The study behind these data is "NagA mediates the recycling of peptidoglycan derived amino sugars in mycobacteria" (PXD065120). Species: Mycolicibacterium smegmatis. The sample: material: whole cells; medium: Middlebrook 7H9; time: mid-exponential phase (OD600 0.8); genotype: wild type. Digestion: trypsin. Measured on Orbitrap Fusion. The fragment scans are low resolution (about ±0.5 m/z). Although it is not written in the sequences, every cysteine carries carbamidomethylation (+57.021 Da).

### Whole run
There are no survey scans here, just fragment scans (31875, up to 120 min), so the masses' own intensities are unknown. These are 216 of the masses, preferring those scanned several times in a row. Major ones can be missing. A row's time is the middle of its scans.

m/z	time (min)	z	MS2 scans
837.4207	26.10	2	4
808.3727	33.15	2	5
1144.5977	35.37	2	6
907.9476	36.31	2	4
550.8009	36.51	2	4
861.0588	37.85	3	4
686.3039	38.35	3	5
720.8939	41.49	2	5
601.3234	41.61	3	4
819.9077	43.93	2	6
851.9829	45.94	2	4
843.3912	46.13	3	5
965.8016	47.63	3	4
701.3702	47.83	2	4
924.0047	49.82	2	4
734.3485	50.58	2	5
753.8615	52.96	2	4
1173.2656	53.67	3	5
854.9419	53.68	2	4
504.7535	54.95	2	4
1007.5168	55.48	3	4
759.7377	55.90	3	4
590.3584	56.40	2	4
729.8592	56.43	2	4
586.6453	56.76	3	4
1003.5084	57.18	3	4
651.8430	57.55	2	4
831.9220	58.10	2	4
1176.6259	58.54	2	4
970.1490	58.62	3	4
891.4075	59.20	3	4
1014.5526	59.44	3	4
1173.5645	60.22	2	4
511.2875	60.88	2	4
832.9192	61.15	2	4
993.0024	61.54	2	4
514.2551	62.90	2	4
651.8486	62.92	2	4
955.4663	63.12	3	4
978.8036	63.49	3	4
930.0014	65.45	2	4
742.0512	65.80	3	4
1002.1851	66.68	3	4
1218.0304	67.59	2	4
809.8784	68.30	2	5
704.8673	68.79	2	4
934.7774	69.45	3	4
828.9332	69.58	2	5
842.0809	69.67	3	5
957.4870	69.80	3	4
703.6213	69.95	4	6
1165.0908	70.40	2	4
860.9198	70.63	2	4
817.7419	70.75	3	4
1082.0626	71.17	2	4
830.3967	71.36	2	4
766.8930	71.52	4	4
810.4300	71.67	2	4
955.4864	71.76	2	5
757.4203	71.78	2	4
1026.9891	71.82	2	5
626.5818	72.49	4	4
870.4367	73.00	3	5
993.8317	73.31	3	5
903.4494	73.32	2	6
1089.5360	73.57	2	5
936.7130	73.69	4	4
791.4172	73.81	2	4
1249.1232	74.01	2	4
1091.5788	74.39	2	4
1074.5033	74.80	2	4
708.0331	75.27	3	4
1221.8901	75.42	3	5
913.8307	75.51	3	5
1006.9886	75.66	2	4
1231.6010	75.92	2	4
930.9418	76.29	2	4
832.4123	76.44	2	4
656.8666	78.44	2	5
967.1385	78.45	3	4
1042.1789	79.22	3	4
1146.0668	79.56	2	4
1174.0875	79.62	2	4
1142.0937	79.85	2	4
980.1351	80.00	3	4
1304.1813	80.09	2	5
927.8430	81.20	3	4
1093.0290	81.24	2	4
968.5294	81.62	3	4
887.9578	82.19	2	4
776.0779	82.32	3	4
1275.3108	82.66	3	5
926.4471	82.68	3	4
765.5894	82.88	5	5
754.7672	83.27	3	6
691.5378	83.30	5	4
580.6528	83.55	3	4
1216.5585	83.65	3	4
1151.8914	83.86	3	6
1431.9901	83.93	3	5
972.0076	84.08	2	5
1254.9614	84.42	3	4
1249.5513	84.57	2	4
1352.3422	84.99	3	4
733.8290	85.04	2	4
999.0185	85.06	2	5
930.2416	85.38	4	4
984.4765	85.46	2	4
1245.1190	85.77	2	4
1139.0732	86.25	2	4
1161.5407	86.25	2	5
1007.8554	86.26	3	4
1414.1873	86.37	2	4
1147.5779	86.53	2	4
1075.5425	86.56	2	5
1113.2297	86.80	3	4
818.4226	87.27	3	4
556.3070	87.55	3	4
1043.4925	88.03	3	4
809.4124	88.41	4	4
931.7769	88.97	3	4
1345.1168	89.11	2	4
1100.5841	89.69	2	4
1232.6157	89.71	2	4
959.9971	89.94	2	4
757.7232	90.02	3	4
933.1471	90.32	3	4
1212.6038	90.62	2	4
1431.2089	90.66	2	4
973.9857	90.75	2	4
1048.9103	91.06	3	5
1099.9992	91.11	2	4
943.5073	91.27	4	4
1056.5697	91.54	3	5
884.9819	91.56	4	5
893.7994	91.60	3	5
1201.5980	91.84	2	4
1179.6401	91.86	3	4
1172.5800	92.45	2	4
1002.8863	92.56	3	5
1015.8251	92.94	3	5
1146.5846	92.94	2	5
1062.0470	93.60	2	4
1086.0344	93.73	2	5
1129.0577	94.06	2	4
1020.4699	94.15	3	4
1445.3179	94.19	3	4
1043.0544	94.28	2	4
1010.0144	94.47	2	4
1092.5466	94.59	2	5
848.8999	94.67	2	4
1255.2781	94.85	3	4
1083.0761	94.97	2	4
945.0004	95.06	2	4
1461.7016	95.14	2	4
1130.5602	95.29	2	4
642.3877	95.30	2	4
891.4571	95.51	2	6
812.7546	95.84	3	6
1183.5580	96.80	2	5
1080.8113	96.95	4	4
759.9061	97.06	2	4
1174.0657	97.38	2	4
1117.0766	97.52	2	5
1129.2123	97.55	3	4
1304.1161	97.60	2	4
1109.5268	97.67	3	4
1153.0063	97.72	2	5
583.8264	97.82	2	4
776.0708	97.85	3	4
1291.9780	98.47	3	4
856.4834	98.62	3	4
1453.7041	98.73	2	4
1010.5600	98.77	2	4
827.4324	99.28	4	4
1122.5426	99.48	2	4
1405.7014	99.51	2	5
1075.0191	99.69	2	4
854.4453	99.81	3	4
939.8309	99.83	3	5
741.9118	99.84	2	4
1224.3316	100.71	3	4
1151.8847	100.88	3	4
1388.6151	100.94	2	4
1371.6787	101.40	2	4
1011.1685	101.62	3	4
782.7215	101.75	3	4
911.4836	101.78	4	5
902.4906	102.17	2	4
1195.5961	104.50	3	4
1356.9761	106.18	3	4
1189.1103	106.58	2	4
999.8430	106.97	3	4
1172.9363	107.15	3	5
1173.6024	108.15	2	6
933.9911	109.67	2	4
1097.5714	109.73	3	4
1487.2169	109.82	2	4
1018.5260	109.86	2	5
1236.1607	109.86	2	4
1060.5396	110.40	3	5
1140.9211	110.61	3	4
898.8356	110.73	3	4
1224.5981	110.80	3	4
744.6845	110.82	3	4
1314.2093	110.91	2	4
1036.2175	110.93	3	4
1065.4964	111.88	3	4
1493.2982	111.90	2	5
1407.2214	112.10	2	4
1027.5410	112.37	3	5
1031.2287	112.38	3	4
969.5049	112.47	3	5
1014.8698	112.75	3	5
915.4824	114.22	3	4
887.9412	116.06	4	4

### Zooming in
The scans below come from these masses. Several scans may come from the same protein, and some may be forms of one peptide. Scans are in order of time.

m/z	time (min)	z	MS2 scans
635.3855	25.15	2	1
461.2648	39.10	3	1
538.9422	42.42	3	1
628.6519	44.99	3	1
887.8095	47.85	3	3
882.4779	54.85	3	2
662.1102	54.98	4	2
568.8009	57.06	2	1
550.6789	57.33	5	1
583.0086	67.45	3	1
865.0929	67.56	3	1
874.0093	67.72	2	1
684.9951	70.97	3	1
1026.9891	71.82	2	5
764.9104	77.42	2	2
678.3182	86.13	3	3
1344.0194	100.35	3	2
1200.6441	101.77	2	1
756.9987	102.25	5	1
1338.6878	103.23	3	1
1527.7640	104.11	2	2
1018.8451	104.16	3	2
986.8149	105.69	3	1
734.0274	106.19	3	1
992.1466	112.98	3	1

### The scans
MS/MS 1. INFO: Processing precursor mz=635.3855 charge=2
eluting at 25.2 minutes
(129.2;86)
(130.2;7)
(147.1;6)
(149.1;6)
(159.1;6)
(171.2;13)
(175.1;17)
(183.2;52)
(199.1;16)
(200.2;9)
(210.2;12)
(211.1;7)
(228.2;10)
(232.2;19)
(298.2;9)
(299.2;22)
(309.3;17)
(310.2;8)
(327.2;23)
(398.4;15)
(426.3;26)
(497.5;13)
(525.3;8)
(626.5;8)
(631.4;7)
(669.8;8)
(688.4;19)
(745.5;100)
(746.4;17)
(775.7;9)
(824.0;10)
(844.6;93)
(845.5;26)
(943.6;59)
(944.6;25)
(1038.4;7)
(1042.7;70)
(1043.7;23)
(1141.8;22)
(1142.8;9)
Fragment annotation:
m/z 175.1: y1
m/z 210.2: b2-H2O
m/z 228.2: b2
m/z 299.2: a3
m/z 309.3: b3-H2O
m/z 327.2: b3
m/z 398.4: a4
m/z 426.3: b4
m/z 497.5: a5
m/z 525.3: b5
m/z 626.5: precursor-H2O++
m/z 631.4: y6
m/z 688.4: y7
m/z 745.5: y8
m/z 746.4: y8 M+1
m/z 844.6: y9
m/z 845.5: y9 M+1
m/z 943.6: y10
m/z 944.6: y10 M+1
m/z 1042.7: y11
m/z 1043.7: y11 M+1
m/z 1141.8: y12
m/z 1142.8: y12 M+1
Peptide: KVVVVGGGTVAQR (0.99)
From: Multifunctional enzyme siroheme synthase Cysg (cysG, I7G8X9)

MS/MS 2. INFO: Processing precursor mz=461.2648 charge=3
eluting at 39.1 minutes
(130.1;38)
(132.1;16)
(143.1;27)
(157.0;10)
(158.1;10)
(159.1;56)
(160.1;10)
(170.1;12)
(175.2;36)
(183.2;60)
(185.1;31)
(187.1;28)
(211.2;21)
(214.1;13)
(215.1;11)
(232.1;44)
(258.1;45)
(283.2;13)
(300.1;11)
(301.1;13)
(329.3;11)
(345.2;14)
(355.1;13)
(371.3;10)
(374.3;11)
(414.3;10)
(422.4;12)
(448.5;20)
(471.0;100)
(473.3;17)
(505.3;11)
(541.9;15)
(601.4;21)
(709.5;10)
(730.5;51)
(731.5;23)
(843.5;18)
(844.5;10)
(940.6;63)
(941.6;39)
Fragment annotation:
m/z 143.1: b2
m/z 157.0: y1-H2O
m/z 158.1: y1-NH3
m/z 175.2: y1
m/z 258.1: b3
m/z 329.3: b4
m/z 374.3: y3
m/z 414.3: a5 or y11+++
m/z 422.4: y7++
m/z 471.0: y8++
m/z 473.3: y4
m/z 601.4: y5
m/z 730.5: y6
m/z 731.5: y6 M+1
m/z 843.5: y7
m/z 844.5: y7 M+1
m/z 940.6: y8
m/z 941.6: y8 M+1
Peptide: AADALPIEQVAKR (0.99)
From: F420-dependent glucose-6-phosphate dehydrogenase (fgd, A0QQJ4)

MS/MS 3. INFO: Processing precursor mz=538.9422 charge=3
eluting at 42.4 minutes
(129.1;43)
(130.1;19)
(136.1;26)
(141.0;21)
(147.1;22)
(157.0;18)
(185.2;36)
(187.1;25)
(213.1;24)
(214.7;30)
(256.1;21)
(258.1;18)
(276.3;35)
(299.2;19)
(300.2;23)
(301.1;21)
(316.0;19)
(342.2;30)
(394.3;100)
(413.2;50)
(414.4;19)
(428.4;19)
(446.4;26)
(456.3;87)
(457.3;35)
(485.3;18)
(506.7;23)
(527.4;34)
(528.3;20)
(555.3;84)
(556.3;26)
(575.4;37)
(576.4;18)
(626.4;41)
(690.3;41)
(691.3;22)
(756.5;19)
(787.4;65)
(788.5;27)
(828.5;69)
Fragment annotation:
m/z 129.1: a1 or y1-H2O
m/z 147.1: y1
m/z 258.1: y2-H2O
m/z 276.3: y2
m/z 394.3: y7++
m/z 428.4: a3 or y4-H2O
m/z 446.4: y4
m/z 456.3: b3
m/z 457.3: b3 M+1
m/z 555.3: b4
m/z 556.3: b4 M+1
m/z 575.4: y5
m/z 576.4: y5 M+1
m/z 626.4: b5
m/z 690.3: y6
m/z 691.3: y6 M+1
m/z 787.4: y7
m/z 788.5: y7 M+1
m/z 828.5: b7
Peptide: RWIVASDPDEAVEK (0.99)
From: F420-dependent glucose-6-phosphate dehydrogenase (fgd, A0QQJ4)

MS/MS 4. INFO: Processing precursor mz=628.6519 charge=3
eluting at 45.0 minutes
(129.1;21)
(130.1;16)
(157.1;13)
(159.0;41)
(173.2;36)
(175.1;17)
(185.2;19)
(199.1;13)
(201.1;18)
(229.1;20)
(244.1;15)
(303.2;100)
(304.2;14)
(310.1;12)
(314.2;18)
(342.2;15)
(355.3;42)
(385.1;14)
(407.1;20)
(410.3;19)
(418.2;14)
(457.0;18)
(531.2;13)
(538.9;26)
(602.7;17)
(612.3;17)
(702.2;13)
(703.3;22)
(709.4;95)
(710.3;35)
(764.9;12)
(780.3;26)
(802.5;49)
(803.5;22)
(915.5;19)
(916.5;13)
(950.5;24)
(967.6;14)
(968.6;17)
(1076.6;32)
Fragment annotation:
m/z 157.1: y1-H2O
m/z 159.0: W immonium
m/z 175.1: y1
m/z 244.1: b2
m/z 303.2: y2
m/z 355.3: y6++
m/z 418.2: y3
m/z 612.3: y5
m/z 703.3: b6-H2O
m/z 709.4: y6
m/z 710.3: y6 M+1
m/z 764.9: y13++
m/z 780.3: y7
m/z 802.5: b7-H2O
m/z 803.5: b7-H2O M+1
m/z 967.6: b8
Peptide: WGLNHLVFHAPGHDQR (0.99)
From: F420-dependent glucose-6-phosphate dehydrogenase (fgd, A0QQJ4)

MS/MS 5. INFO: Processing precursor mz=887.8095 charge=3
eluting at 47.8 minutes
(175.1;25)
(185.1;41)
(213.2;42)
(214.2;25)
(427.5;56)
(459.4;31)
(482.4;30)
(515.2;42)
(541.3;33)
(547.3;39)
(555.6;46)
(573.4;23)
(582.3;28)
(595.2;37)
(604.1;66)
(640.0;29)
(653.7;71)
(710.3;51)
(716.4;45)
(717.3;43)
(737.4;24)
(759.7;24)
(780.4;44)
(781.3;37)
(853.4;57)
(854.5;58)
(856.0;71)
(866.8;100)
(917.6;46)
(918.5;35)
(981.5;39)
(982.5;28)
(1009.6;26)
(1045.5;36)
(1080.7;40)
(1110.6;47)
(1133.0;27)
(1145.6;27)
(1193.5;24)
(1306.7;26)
Fragment annotation:
m/z 175.1: y1
m/z 185.1: a2
m/z 213.2: b2
m/z 459.4: y8++
m/z 555.6: b11++
m/z 604.1: b12++
m/z 653.7: b13++
m/z 710.3: b14++
m/z 759.7: b15++
m/z 780.4: y7
m/z 917.6: y8
m/z 918.5: y8 M+1
m/z 1045.5: y9
Peptide: VLLEGGRPADTPVLVVQHGTTM(ox)AQR (0.90)
From: Multifunctional enzyme siroheme synthase Cysg (cysG, I7G8X9)

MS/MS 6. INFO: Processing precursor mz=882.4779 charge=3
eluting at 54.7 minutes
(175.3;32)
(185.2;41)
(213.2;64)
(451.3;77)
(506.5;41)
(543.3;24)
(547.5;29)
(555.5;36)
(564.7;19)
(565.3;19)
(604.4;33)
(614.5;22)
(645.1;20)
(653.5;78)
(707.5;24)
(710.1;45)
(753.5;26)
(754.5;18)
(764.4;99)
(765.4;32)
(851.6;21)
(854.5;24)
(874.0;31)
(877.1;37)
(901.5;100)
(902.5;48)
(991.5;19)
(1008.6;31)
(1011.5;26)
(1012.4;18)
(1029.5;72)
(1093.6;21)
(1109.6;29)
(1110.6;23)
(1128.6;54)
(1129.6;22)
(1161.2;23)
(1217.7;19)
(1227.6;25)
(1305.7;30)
Compared with scan 5, the neutral mass is about 15.99 Da lighter. The peaks in common include scan 5's b2, b11++, b13++, b14++ and y1. Shifted by that mass, divided by the ion's charge: that scan's y7 to 764.4, y8 to 901.5, y8++ to 451.3, y9 to 1029.5.
Fragment annotation:
m/z 175.3: y1
m/z 185.2: a2
m/z 213.2: b2
m/z 451.3: y8++
m/z 555.5: b11++
m/z 564.7: y10++
m/z 614.5: y11++
m/z 653.5: b13++
m/z 707.5: y6 or b7-H2O
m/z 710.1: b14++
m/z 764.4: y7
m/z 765.4: y7 M+1
m/z 877.1: y16++
m/z 901.5: y8
m/z 902.5: y8 M+1
m/z 991.5: b10-NH3
m/z 1008.6: b10
m/z 1011.5: y9-H2O or b20-H2O++
m/z 1029.5: y9
m/z 1109.6: b11
m/z 1128.6: y10
m/z 1129.6: y10 M+1
m/z 1227.6: y11
m/z 1305.7: b13
Peptide: VLLEGGRPADTPVLVVQHGTTMAQR (0.99)
From: Multifunctional enzyme siroheme synthase Cysg (cysG, I7G8X9)

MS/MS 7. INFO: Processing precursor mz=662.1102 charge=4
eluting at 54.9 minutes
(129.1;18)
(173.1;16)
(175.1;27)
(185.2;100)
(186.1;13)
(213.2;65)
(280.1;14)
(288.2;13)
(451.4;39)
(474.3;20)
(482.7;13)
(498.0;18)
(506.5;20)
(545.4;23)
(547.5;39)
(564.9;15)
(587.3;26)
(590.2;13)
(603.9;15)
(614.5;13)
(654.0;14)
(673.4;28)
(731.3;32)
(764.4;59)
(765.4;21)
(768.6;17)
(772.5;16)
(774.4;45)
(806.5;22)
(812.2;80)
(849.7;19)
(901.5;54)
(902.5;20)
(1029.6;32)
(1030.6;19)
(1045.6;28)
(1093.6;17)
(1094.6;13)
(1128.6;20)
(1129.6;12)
Same neutral mass as scan 6, at another charge and at about the same time. Recurring here: that scan's y1, y7, y8, y8++, y9, y10, y10++ and y11++.
Fragment annotation:
m/z 175.1: y1
m/z 185.2: a2
m/z 213.2: b2
m/z 451.4: y8++
m/z 564.9: y10++
m/z 603.9: b12++
m/z 614.5: y11++
m/z 731.3: y21+++
m/z 764.4: y7
m/z 765.4: y7 M+1
m/z 774.4: y22+++
m/z 812.2: y23+++
m/z 849.7: y24+++
m/z 901.5: y8
m/z 902.5: y8 M+1
m/z 1029.6: y9
m/z 1030.6: y9 M+1
m/z 1128.6: y10
m/z 1129.6: y10 M+1
Peptide: VLLEGGRPADTPVLVVQHGTTMAQR (0.99)
From: Multifunctional enzyme siroheme synthase Cysg (cysG, I7G8X9)

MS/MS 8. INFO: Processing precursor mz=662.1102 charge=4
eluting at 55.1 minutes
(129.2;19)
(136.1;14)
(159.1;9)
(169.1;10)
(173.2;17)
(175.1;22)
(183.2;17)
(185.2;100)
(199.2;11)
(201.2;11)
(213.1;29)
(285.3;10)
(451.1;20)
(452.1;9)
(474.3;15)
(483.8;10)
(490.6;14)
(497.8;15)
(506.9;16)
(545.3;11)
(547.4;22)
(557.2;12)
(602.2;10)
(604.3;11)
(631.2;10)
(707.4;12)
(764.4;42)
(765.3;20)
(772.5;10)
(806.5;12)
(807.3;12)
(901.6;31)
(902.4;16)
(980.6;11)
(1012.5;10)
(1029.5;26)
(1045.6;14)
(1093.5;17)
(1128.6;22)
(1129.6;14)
The same precursor as scan 7 and at about the same time. The peaks in common include that scan's b2, b12++, y1, y7, y8, y9 and y10.
Fragment annotation:
m/z 175.1: y1
m/z 185.2: a2
m/z 213.1: b2
m/z 285.3: y2-H2O or b6++
m/z 604.3: b12++
m/z 707.4: y6
m/z 764.4: y7
m/z 765.3: y7 M+1
m/z 901.6: y8
m/z 902.4: y8 M+1
m/z 980.6: a10
m/z 1012.5: y9-NH3
m/z 1029.5: y9
m/z 1128.6: y10
m/z 1129.6: y10 M+1
Peptide: VLLEGGRPADTPVLVVQHGTTMAQR (0.90)
From: Multifunctional enzyme siroheme synthase Cysg (cysG, I7G8X9)

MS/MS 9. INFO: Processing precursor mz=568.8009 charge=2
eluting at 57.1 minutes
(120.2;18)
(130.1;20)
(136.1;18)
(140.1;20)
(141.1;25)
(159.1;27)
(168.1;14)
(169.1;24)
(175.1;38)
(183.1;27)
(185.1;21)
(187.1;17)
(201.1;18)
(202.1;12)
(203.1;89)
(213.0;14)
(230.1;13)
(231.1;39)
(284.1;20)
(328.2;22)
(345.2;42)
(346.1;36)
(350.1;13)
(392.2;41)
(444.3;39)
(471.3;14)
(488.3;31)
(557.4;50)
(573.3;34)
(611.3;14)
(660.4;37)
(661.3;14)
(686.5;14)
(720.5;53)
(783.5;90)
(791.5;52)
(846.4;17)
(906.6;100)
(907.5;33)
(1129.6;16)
Fragment annotation:
m/z 136.1: Y immonium
m/z 175.1: y1
m/z 203.1: a2
m/z 213.0: b2-H2O
m/z 231.1: b2
m/z 328.2: b3-H2O or y3-NH3
m/z 345.2: y3
m/z 444.3: y4
m/z 557.4: y5
m/z 720.5: y6
m/z 791.5: y7
m/z 906.6: y8
m/z 907.5: y8 M+1
Peptide: TEDAYLVGLR (0.99)
From: Multifunctional enzyme siroheme synthase Cysg (cysG, I7G8X9)

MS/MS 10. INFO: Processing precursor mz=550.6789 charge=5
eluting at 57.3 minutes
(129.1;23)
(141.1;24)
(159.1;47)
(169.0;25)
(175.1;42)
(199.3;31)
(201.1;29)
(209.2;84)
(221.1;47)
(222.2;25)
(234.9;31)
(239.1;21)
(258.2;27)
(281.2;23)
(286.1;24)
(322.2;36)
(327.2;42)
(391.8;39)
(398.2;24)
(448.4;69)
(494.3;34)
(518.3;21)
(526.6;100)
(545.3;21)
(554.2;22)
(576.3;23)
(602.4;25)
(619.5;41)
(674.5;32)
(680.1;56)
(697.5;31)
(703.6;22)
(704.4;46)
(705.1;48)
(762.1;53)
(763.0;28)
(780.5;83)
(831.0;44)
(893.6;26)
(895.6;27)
Fragment annotation:
m/z 159.1: a2
m/z 169.0: b2-H2O
m/z 175.1: y1
m/z 234.9: y3++
m/z 391.8: y7++
m/z 448.4: y8++
m/z 526.6: y10++
m/z 545.3: b6
m/z 554.2: y16+++
m/z 619.5: y12++
m/z 703.6: y20+++
m/z 704.4: y14++
m/z 762.1: y15++
m/z 895.6: y8
Peptide: EGSAVTPATFEHDGLSVGVLAGGEHRR (0.99)
From: Multifunctional enzyme siroheme synthase Cysg (cysG, I7G8X9)

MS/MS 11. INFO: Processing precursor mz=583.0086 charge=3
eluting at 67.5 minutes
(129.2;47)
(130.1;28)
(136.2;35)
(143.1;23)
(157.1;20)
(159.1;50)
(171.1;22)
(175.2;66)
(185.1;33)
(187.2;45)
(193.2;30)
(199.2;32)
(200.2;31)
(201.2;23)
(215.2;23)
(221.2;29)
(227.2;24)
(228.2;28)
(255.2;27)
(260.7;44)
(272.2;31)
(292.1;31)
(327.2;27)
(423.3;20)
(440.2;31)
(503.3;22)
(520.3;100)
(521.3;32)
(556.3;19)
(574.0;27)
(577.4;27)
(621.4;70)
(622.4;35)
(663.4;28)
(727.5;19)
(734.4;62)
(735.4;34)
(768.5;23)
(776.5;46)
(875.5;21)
Fragment annotation:
m/z 157.1: y1-H2O
m/z 175.2: y1
m/z 260.7: y4++
m/z 327.2: b3-NH3
m/z 423.3: y3
m/z 503.3: y4-NH3
m/z 520.3: y4
m/z 521.3: y4 M+1
m/z 556.3: b5
m/z 577.4: precursor-H2O+++
m/z 621.4: y5
m/z 622.4: y5 M+1
m/z 734.4: y6
m/z 735.4: y6 M+1
Peptide: TKNLVLGTSVLTPTFR (0.90)
From: F420-dependent glucose-6-phosphate dehydrogenase (fgd, A0QQJ4)

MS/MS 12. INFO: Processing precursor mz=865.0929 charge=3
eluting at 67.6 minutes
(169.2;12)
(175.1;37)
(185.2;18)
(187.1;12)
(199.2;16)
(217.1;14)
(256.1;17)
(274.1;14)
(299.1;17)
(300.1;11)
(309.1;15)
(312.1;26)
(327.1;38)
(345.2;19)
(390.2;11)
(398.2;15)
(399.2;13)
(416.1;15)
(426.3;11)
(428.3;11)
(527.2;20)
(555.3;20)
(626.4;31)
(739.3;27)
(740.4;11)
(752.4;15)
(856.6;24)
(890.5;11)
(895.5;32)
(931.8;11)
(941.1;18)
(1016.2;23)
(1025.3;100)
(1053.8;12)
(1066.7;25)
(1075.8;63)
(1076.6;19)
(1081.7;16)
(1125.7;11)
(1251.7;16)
Fragment annotation:
m/z 175.1: y1
m/z 187.1: b2
m/z 256.1: b3-H2O
m/z 274.1: b3
m/z 312.1: y2
m/z 327.1: b4-H2O
m/z 345.2: b4
m/z 426.3: b5-H2O
m/z 555.3: y5
m/z 626.4: y6 or y13++
m/z 739.3: y7
m/z 740.4: y7 M+1
m/z 752.4: y15++
m/z 890.5: y17++
m/z 895.5: y9
m/z 941.1: y18++
m/z 1016.2: y20-H2O++
m/z 1025.3: y20++
m/z 1066.7: y21-H2O++
m/z 1075.8: y21++
m/z 1081.7: y11
m/z 1251.7: y13
Peptide: EGSAVTPATFEHDGLSVGVLAGGEHR (0.99)
From: Multifunctional enzyme siroheme synthase Cysg (cysG, I7G8X9)

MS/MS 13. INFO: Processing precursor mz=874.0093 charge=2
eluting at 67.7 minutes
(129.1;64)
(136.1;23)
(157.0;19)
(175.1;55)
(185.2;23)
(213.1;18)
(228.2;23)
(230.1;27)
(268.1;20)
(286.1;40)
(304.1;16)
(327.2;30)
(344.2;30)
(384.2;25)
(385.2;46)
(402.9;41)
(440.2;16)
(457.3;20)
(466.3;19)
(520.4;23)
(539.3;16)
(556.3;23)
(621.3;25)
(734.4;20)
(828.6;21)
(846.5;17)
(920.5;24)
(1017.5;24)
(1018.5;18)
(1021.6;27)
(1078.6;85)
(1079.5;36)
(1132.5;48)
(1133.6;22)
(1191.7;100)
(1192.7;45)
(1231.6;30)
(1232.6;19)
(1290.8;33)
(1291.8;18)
Same neutral mass as scan 11, at another charge and at about the same time. Recurring here: that scan's b5, y1, y4, y5 and y6.
Fragment annotation:
m/z 175.1: y1
m/z 213.1: b2-NH3
m/z 230.1: b2
m/z 304.1: y2-H2O
m/z 327.2: b3-NH3
m/z 344.2: b3
m/z 440.2: b4-NH3
m/z 457.3: b4
m/z 520.4: y4
m/z 539.3: b5-NH3
m/z 556.3: b5
m/z 621.3: y5
m/z 734.4: y6
m/z 920.5: y8
m/z 1021.6: y9
m/z 1078.6: y10
m/z 1079.5: y10 M+1
m/z 1191.7: y11
m/z 1192.7: y11 M+1
m/z 1290.8: y12
m/z 1291.8: y12 M+1
Peptide: TKNLVLGTSVLTPTFR (0.98)
From: F420-dependent glucose-6-phosphate dehydrogenase (fgd, A0QQJ4)

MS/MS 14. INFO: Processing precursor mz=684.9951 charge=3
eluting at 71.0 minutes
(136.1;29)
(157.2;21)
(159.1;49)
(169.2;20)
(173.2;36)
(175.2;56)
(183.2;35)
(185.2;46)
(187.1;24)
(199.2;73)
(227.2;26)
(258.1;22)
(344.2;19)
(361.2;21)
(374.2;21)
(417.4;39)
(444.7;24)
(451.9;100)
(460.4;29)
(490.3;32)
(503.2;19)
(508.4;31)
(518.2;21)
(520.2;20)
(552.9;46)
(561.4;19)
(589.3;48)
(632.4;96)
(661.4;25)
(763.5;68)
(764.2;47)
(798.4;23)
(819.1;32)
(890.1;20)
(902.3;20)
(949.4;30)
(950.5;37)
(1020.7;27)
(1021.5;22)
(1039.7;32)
Fragment annotation:
m/z 157.2: y1-H2O
m/z 159.1: W immonium
m/z 175.2: y1
m/z 361.2: y3
m/z 417.4: b8++
m/z 451.9: b9-H2O++
m/z 460.4: y4
m/z 508.4: b14+++ or b10-H2O++
m/z 518.2: b5
m/z 552.9: b11++
m/z 561.4: a6
m/z 589.3: b6
m/z 632.4: y6
m/z 763.5: y7
m/z 949.4: y8
m/z 1020.7: y9
m/z 1021.5: y9 M+1
Peptide: HEGGHAPFSLAWMTAVGER (0.99)
From: F420-dependent glucose-6-phosphate dehydrogenase (fgd, A0QQJ4)

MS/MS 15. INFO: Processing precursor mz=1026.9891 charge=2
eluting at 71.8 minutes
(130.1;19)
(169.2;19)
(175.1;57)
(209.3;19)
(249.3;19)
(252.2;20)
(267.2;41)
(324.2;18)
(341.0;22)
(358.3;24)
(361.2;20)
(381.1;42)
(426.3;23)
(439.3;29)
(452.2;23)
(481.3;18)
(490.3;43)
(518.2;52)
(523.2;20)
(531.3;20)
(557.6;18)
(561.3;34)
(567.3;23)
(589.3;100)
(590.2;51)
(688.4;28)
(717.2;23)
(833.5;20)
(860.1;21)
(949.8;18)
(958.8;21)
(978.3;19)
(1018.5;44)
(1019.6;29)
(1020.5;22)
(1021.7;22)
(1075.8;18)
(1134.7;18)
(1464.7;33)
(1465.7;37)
Same neutral mass as scan 14, at another charge. Recurring here: scan 14's b5, b6, y1, y3 and y9.
Fragment annotation:
m/z 175.1: y1
m/z 249.3: b2-H2O
m/z 267.2: b2
m/z 324.2: b3
m/z 361.2: y3
m/z 381.1: b4
m/z 490.3: a5
m/z 518.2: b5
m/z 531.3: y5
m/z 561.3: a6
m/z 567.3: y10++
m/z 589.3: b6
m/z 590.2: b6 M+1
m/z 833.5: b8
m/z 958.8: y18++
m/z 1020.5: y9
m/z 1464.7: y13
m/z 1465.7: y13 M+1
Peptide: HEGGHAPFSLAWMTAVGER (0.99)
From: F420-dependent glucose-6-phosphate dehydrogenase (fgd, A0QQJ4)

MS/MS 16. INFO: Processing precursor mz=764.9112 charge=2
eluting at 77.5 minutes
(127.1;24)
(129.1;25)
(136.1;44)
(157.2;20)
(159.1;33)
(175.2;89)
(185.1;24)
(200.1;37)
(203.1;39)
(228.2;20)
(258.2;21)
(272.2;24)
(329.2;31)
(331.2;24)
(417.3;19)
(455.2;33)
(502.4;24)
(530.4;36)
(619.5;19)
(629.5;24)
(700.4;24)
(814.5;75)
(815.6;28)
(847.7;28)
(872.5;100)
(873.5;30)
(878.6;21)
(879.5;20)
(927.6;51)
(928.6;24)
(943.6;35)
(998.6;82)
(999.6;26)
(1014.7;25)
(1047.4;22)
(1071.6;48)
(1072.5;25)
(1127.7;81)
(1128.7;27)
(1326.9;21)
Fragment annotation:
m/z 157.2: y1-H2O
m/z 175.2: y1 or a2
m/z 185.1: b2-H2O
m/z 203.1: b2
m/z 417.3: y3
m/z 530.4: y4
m/z 619.5: y11-H2O++
m/z 629.5: y5
m/z 700.4: y6
m/z 814.5: y7
m/z 815.6: y7 M+1
m/z 927.6: y8
m/z 928.6: y8 M+1
m/z 998.6: y9
m/z 1127.7: y10
m/z 1128.7: y10 M+1
m/z 1326.9: y12
Peptide: AMAQEAINAVLIER (0.99)
From: Multifunctional enzyme siroheme synthase Cysg (cysG, I7G8X9)

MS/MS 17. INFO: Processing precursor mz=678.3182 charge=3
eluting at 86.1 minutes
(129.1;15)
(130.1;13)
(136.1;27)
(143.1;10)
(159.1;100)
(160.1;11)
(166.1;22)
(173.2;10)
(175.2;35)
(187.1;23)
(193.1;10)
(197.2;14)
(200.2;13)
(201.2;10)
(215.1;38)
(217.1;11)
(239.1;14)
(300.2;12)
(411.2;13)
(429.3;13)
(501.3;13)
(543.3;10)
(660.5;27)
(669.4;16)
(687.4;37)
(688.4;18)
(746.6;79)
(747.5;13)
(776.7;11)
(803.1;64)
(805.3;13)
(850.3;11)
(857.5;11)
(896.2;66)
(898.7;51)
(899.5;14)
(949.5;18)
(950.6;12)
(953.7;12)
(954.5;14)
Fragment annotation:
m/z 136.1: Y immonium
m/z 159.1: W immonium
m/z 175.2: y1
m/z 215.1: a2
m/z 300.2: b5++
m/z 411.2: b3-H2O
m/z 429.3: b3
m/z 501.3: y3
m/z 660.5: y10++
m/z 669.4: y5-H2O
m/z 687.4: y5
m/z 688.4: y5 M+1
m/z 746.6: y12++
m/z 803.1: y13++
m/z 896.2: y14++
m/z 949.5: y7
m/z 950.6: y7 M+1
Peptide: ELWLGDRVDFDGEYYR (0.99)
From: F420-dependent glucose-6-phosphate dehydrogenase (fgd, A0QQJ4)

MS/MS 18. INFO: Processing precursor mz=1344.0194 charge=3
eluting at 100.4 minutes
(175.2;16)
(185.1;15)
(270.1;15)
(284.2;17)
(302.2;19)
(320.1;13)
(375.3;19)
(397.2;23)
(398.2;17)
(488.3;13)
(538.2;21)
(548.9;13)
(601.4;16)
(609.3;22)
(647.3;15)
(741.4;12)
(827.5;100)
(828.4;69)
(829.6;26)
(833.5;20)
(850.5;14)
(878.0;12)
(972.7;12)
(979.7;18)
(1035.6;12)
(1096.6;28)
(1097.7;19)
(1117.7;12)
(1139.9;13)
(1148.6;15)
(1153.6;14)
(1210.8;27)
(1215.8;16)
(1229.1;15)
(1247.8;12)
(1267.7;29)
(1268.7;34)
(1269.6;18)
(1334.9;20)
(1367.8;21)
Fragment annotation:
m/z 175.2: y1
m/z 375.3: y3
m/z 488.3: y4
m/z 538.2: b5
m/z 548.9: y10++
m/z 601.4: y5
m/z 609.3: b6
m/z 827.5: y7
m/z 828.4: y7 M+1
m/z 833.5: b8-NH3
m/z 850.5: b8
m/z 1035.6: b10
m/z 1096.6: y10
m/z 1148.6: b11
m/z 1153.6: y11 or b22-H2O++
m/z 1210.8: y25-H2O++ or y12
m/z 1247.8: b12
m/z 1267.7: y13
Peptide: SAIHEALQQGLVTEDM(ox)PGELTSGVALVGGGPGDPELITVR (0.90)
From: Multifunctional enzyme siroheme synthase Cysg (cysG, I7G8X9)

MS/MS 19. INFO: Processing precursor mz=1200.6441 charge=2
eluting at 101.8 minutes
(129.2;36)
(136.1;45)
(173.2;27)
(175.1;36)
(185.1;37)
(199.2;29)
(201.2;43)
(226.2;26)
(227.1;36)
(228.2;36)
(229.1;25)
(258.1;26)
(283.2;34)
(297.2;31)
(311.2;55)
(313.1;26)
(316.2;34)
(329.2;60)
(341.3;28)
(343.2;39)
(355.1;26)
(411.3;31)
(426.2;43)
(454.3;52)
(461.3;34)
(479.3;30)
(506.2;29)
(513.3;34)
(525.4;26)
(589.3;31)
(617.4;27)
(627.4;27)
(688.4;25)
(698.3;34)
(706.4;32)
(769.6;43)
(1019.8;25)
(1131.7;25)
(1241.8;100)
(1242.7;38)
Fragment annotation:
m/z 129.2: b2
m/z 136.1: Y immonium
m/z 199.2: b3-NH3
m/z 311.2: b4-H2O
m/z 329.2: b4
m/z 513.3: y5
m/z 589.3: b6-H2O
m/z 627.4: y7
m/z 688.4: b7-H2O
m/z 698.3: y8
m/z 706.4: b7
m/z 769.6: y9
m/z 1131.7: a12
m/z 1241.8: y13
m/z 1242.7: y13 M+1
Peptide: GASIYDVPEGGIPVYIAAGGPVVAK (0.90)
From: F420-dependent glucose-6-phosphate dehydrogenase (fgd, A0QQJ4)

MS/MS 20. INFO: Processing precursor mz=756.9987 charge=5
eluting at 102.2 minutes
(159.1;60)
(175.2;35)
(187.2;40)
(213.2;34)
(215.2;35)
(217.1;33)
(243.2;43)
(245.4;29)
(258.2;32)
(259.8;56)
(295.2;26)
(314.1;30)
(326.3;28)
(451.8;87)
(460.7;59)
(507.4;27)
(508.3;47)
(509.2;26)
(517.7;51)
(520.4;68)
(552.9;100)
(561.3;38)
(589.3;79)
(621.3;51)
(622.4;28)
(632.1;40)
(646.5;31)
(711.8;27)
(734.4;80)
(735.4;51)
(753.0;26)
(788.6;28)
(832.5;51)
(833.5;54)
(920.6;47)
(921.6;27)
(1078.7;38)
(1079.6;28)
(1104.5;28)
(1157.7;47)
Relative to scan 14, the neutral mass is about 1727.99 Da heavier. The peaks in common include scan 14's b6, b11++ and y1.
Fragment annotation:
m/z 159.1: W immonium
m/z 175.2: y1
m/z 259.8: b5++
m/z 295.2: b6++
m/z 460.7: b9++ or y8++
m/z 520.4: y4
m/z 552.9: b11++
m/z 589.3: b6
m/z 621.3: y5
m/z 711.8: b13++
m/z 734.4: y6
m/z 753.0: b14-H2O++
m/z 788.6: b15-H2O++
m/z 833.5: b8 or y7
m/z 920.6: y8
m/z 921.6: y8 M+1
m/z 1078.7: y10
m/z 1079.6: y10 M+1
m/z 1104.5: b11
Peptide: HEGGHAPFSLAWMTAVGERTKNLVLGTSVLTPTFR (0.90)
From: F420-dependent glucose-6-phosphate dehydrogenase (fgd, A0QQJ4)

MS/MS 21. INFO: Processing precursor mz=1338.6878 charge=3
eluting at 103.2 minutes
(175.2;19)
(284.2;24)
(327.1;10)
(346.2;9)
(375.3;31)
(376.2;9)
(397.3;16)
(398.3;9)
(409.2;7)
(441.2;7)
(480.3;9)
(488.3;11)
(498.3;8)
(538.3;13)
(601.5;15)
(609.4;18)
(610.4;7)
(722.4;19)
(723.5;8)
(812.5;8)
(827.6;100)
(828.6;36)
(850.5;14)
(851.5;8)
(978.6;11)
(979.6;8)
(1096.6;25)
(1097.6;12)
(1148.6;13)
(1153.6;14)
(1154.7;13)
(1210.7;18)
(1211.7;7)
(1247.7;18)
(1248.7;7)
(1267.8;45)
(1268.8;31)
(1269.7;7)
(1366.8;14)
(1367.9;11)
Against scan 18, the neutral mass is about 15.99 Da lighter. The peaks in common include that scan's b12, y1, y3, y4, y5, y7, y10 and y13.
Fragment annotation:
m/z 175.2: y1
m/z 375.3: y3
m/z 376.2: y3 M+1
m/z 409.2: b4
m/z 488.3: y4
m/z 538.3: b5
m/z 601.5: y5
m/z 609.4: b6
m/z 610.4: b6 M+1
m/z 722.4: b7
m/z 723.5: b7 M+1
m/z 827.6: y7
m/z 828.6: y7 M+1
m/z 850.5: b8
m/z 851.5: b8 M+1
m/z 978.6: b9
m/z 979.6: b9 M+1
m/z 1096.6: y10
m/z 1148.6: b11
m/z 1153.6: y11
m/z 1210.7: y12
m/z 1247.7: b12
m/z 1248.7: b12 M+1
m/z 1267.8: y13
m/z 1268.8: y13 M+1
m/z 1366.8: y14
m/z 1367.9: y14 M+1
Peptide: SAIHEALQQGLVTEDMPGELTSGVALVGGGPGDPELITVR (0.99)
From: Multifunctional enzyme siroheme synthase Cysg (cysG, I7G8X9)

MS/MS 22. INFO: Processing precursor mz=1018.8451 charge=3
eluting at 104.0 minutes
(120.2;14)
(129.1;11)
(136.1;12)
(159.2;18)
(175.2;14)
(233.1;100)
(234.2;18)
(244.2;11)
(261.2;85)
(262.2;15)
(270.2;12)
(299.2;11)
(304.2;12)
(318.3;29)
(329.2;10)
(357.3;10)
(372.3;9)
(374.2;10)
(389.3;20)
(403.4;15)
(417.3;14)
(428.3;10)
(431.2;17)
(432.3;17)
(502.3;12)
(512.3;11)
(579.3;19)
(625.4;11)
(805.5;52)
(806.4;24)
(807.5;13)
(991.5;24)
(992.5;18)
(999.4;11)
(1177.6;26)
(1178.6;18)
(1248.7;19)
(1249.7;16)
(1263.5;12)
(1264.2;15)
Fragment annotation:
m/z 120.2: F immonium
m/z 136.1: Y immonium
m/z 159.2: W immonium
m/z 175.2: y1
m/z 233.1: a2
m/z 261.2: b2
m/z 304.2: y2
m/z 374.2: b3
m/z 403.4: y6++ or a4
m/z 431.2: b4
m/z 432.3: y3
m/z 512.3: b5-H2O
m/z 579.3: y4
m/z 805.5: y6
m/z 806.4: y6 M+1
m/z 991.5: y7
m/z 992.5: y7 M+1
m/z 999.4: y17++
m/z 1177.6: y9
m/z 1178.6: y9 M+1
m/z 1248.7: y10
m/z 1249.7: y10 M+1
m/z 1263.5: y23++
Peptide: IFLGVGTGEALNEIATGYAGEWPEFKER (0.90)
From: F420-dependent glucose-6-phosphate dehydrogenase (fgd, A0QQJ4)

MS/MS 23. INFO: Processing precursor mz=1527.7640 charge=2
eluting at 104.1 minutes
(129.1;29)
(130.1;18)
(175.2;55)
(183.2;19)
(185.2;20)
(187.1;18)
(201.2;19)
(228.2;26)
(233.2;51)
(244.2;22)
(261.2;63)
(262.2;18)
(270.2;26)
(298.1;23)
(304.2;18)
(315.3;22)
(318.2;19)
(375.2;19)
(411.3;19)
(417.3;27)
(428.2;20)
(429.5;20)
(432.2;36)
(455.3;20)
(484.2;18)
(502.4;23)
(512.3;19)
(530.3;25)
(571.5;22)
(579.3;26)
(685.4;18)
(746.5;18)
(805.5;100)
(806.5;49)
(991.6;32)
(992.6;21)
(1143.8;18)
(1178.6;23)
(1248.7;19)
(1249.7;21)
Same neutral mass as scan 22, at another charge and at about the same time. Recurring here: that scan's b2, y1, y2, y3, y4, y6, y7 and y10.
Fragment annotation:
m/z 175.2: y1
m/z 233.2: a2
m/z 244.2: b2-NH3
m/z 261.2: b2
m/z 304.2: y2
m/z 432.2: y3
m/z 502.4: a5
m/z 512.3: b5-H2O
m/z 530.3: b5
m/z 579.3: y4
m/z 805.5: y6
m/z 806.5: y6 M+1
m/z 991.6: y7
m/z 992.6: y7 M+1
m/z 1248.7: y10
Peptide: IFLGVGTGEALNEIATGYAGEWPEFKER (0.90)
From: F420-dependent glucose-6-phosphate dehydrogenase (fgd, A0QQJ4)

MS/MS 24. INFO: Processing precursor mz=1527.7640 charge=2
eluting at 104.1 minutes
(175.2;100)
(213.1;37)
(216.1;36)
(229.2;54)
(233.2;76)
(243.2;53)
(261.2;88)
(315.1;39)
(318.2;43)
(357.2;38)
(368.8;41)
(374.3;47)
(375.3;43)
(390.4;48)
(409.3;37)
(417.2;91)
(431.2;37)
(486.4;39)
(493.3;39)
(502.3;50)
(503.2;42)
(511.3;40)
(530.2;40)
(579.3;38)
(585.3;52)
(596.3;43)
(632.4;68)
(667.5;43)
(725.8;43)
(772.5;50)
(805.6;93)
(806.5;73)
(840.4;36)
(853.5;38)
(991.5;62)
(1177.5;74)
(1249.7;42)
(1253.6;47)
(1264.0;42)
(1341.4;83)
Same precursor as scan 23 and at about the same time. Shared peaks include that scan's b2, b5, y1, y4 and y7.
Fragment annotation:
m/z 175.2: y1
m/z 233.2: a2
m/z 243.2: b2-H2O
m/z 261.2: b2
m/z 374.3: b3
m/z 431.2: b4
m/z 530.2: b5
m/z 579.3: y4
m/z 991.5: y7
m/z 1177.5: y9
m/z 1341.4: y25++
Peptide: IFLGVGTGEALNEIATGYAGEWPEFKER (0.90)
From: F420-dependent glucose-6-phosphate dehydrogenase (fgd, A0QQJ4)

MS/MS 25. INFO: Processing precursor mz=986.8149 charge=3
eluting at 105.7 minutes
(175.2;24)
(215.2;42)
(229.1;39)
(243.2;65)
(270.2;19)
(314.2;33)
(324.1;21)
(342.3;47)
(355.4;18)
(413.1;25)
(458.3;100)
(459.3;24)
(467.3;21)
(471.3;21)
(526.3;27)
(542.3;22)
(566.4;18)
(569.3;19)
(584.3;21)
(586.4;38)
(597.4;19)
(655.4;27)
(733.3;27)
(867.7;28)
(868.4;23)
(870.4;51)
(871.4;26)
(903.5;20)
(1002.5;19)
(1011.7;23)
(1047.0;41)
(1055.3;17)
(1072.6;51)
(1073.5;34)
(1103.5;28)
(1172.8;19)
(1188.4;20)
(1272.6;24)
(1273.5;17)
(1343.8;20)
Fragment annotation:
m/z 175.2: y1
m/z 215.2: a2
m/z 243.2: b2
m/z 314.2: a3
m/z 342.3: b3
m/z 458.3: y3
m/z 459.3: y3 M+1
m/z 471.3: b4
m/z 566.4: b5-H2O
m/z 569.3: y4-NH3
m/z 584.3: b5
m/z 586.4: y4
m/z 655.4: b6
m/z 733.3: y5
m/z 870.4: y6
m/z 871.4: y6 M+1
m/z 1072.6: y8
m/z 1073.5: y8 M+1
m/z 1188.4: y22++
m/z 1272.6: y10
m/z 1273.5: y10 M+1
m/z 1343.8: y11
Peptide: ELVELAVLAESAGMDSATVSDHFQPWR (0.99)
From: F420-dependent glucose-6-phosphate dehydrogenase (fgd, A0QQJ4)

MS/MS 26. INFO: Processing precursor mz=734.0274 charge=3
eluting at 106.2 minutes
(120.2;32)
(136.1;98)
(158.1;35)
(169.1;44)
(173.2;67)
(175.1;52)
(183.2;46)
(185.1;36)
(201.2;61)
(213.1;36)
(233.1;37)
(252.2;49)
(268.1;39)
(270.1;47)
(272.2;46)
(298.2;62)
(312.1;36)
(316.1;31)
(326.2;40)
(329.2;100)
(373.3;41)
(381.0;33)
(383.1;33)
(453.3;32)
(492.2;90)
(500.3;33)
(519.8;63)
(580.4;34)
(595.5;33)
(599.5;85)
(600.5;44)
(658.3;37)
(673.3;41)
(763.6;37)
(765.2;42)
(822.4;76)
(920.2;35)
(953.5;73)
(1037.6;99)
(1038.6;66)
Fragment annotation:
m/z 120.2: F immonium
m/z 136.1: Y immonium
m/z 175.1: y1
m/z 329.2: y3
m/z 492.2: y4
m/z 658.3: b6
m/z 765.2: y6
m/z 822.4: y7
m/z 953.5: y8
Peptide: YNPAVIAQAFATMGCLYPGR (0.90)
From: F420-dependent glucose-6-phosphate dehydrogenase (fgd, A0QQJ4)

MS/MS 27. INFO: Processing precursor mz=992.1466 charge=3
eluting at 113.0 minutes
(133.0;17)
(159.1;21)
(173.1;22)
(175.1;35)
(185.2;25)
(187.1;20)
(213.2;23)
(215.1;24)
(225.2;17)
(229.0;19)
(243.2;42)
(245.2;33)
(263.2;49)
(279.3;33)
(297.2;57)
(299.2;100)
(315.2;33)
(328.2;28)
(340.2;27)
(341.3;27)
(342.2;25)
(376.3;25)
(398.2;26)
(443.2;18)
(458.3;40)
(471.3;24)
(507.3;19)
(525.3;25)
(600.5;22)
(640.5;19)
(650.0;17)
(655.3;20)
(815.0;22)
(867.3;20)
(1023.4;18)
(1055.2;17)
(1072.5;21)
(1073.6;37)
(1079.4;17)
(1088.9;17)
Compared with scan 25, the neutral mass is about 16.00 Da heavier. The peaks in common include scan 25's b2, b4, b6, y1, y3 and y8.
Fragment annotation:
m/z 159.1: W immonium
m/z 175.1: y1
m/z 215.1: a2
m/z 225.2: b2-H2O
m/z 243.2: b2
m/z 328.2: b6++
m/z 443.2: a4
m/z 458.3: y3
m/z 471.3: b4
m/z 655.3: b6
m/z 1072.5: y8
Peptide: ELVELAVLAESAGM(ox)DSATVSDHFQPWR (0.90)
From: F420-dependent glucose-6-phosphate dehydrogenase (fgd, A0QQJ4)

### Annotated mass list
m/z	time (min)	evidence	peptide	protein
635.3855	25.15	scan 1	KVVVVGGGTVAQR	cysG
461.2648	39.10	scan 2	AADALPIEQVAKR	fgd
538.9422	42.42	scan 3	RWIVASDPDEAVEK	fgd
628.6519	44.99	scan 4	WGLNHLVFHAPGHDQR	fgd
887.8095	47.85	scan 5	VLLEGGRPADTPVLVVQHGTTM(ox)AQR	cysG
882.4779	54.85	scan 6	VLLEGGRPADTPVLVVQHGTTMAQR	cysG
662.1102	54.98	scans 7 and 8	VLLEGGRPADTPVLVVQHGTTMAQR	cysG
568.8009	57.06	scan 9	TEDAYLVGLR	cysG
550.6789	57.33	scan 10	EGSAVTPATFEHDGLSVGVLAGGEHRR	cysG
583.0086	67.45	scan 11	TKNLVLGTSVLTPTFR	fgd
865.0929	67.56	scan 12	EGSAVTPATFEHDGLSVGVLAGGEHR	cysG
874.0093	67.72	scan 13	TKNLVLGTSVLTPTFR	fgd
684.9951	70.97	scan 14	HEGGHAPFSLAWMTAVGER	fgd
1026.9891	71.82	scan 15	HEGGHAPFSLAWMTAVGER	fgd
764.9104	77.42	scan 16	AMAQEAINAVLIER	cysG
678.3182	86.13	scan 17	ELWLGDRVDFDGEYYR	fgd
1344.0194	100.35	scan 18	SAIHEALQQGLVTEDM(ox)PGELTSGVALVGGGPGDPELITVR	cysG
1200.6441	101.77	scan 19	GASIYDVPEGGIPVYIAAGGPVVAK	fgd
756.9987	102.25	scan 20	HEGGHAPFSLAWMTAVGERTKNLVLGTSVLTPTFR	fgd
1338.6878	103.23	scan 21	SAIHEALQQGLVTEDMPGELTSGVALVGGGPGDPELITVR	cysG
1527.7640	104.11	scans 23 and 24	IFLGVGTGEALNEIATGYAGEWPEFKER	fgd
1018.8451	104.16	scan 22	IFLGVGTGEALNEIATGYAGEWPEFKER	fgd
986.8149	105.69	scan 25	ELVELAVLAESAGMDSATVSDHFQPWR	fgd
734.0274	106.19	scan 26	YNPAVIAQAFATMGCLYPGR	fgd
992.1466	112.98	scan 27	ELVELAVLAESAGM(ox)DSATVSDHFQPWR	fgd

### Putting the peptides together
- Scans 1, 5, 6, 7, 8, 9, 10, 12, 16, 18 and 21: 7 peptides of Multifunctional enzyme siroheme synthase Cysg (cysG, I7G8X9). These scans cover residues 2-11, 16-28, 111-137, 143-182, 224-237 and 344-368 of its 402 residues.
- Scans 2, 3, 4, 11, 13, 14, 15, 17, 19, 20, 22, 23, 24, 25, 26 and 27: 11 peptides of F420-dependent glucose-6-phosphate dehydrogenase (fgd, A0QQJ4). These scans cover residues 19-128, 141-156, 159-183, 271-296 and 303-318 of its 336 residues.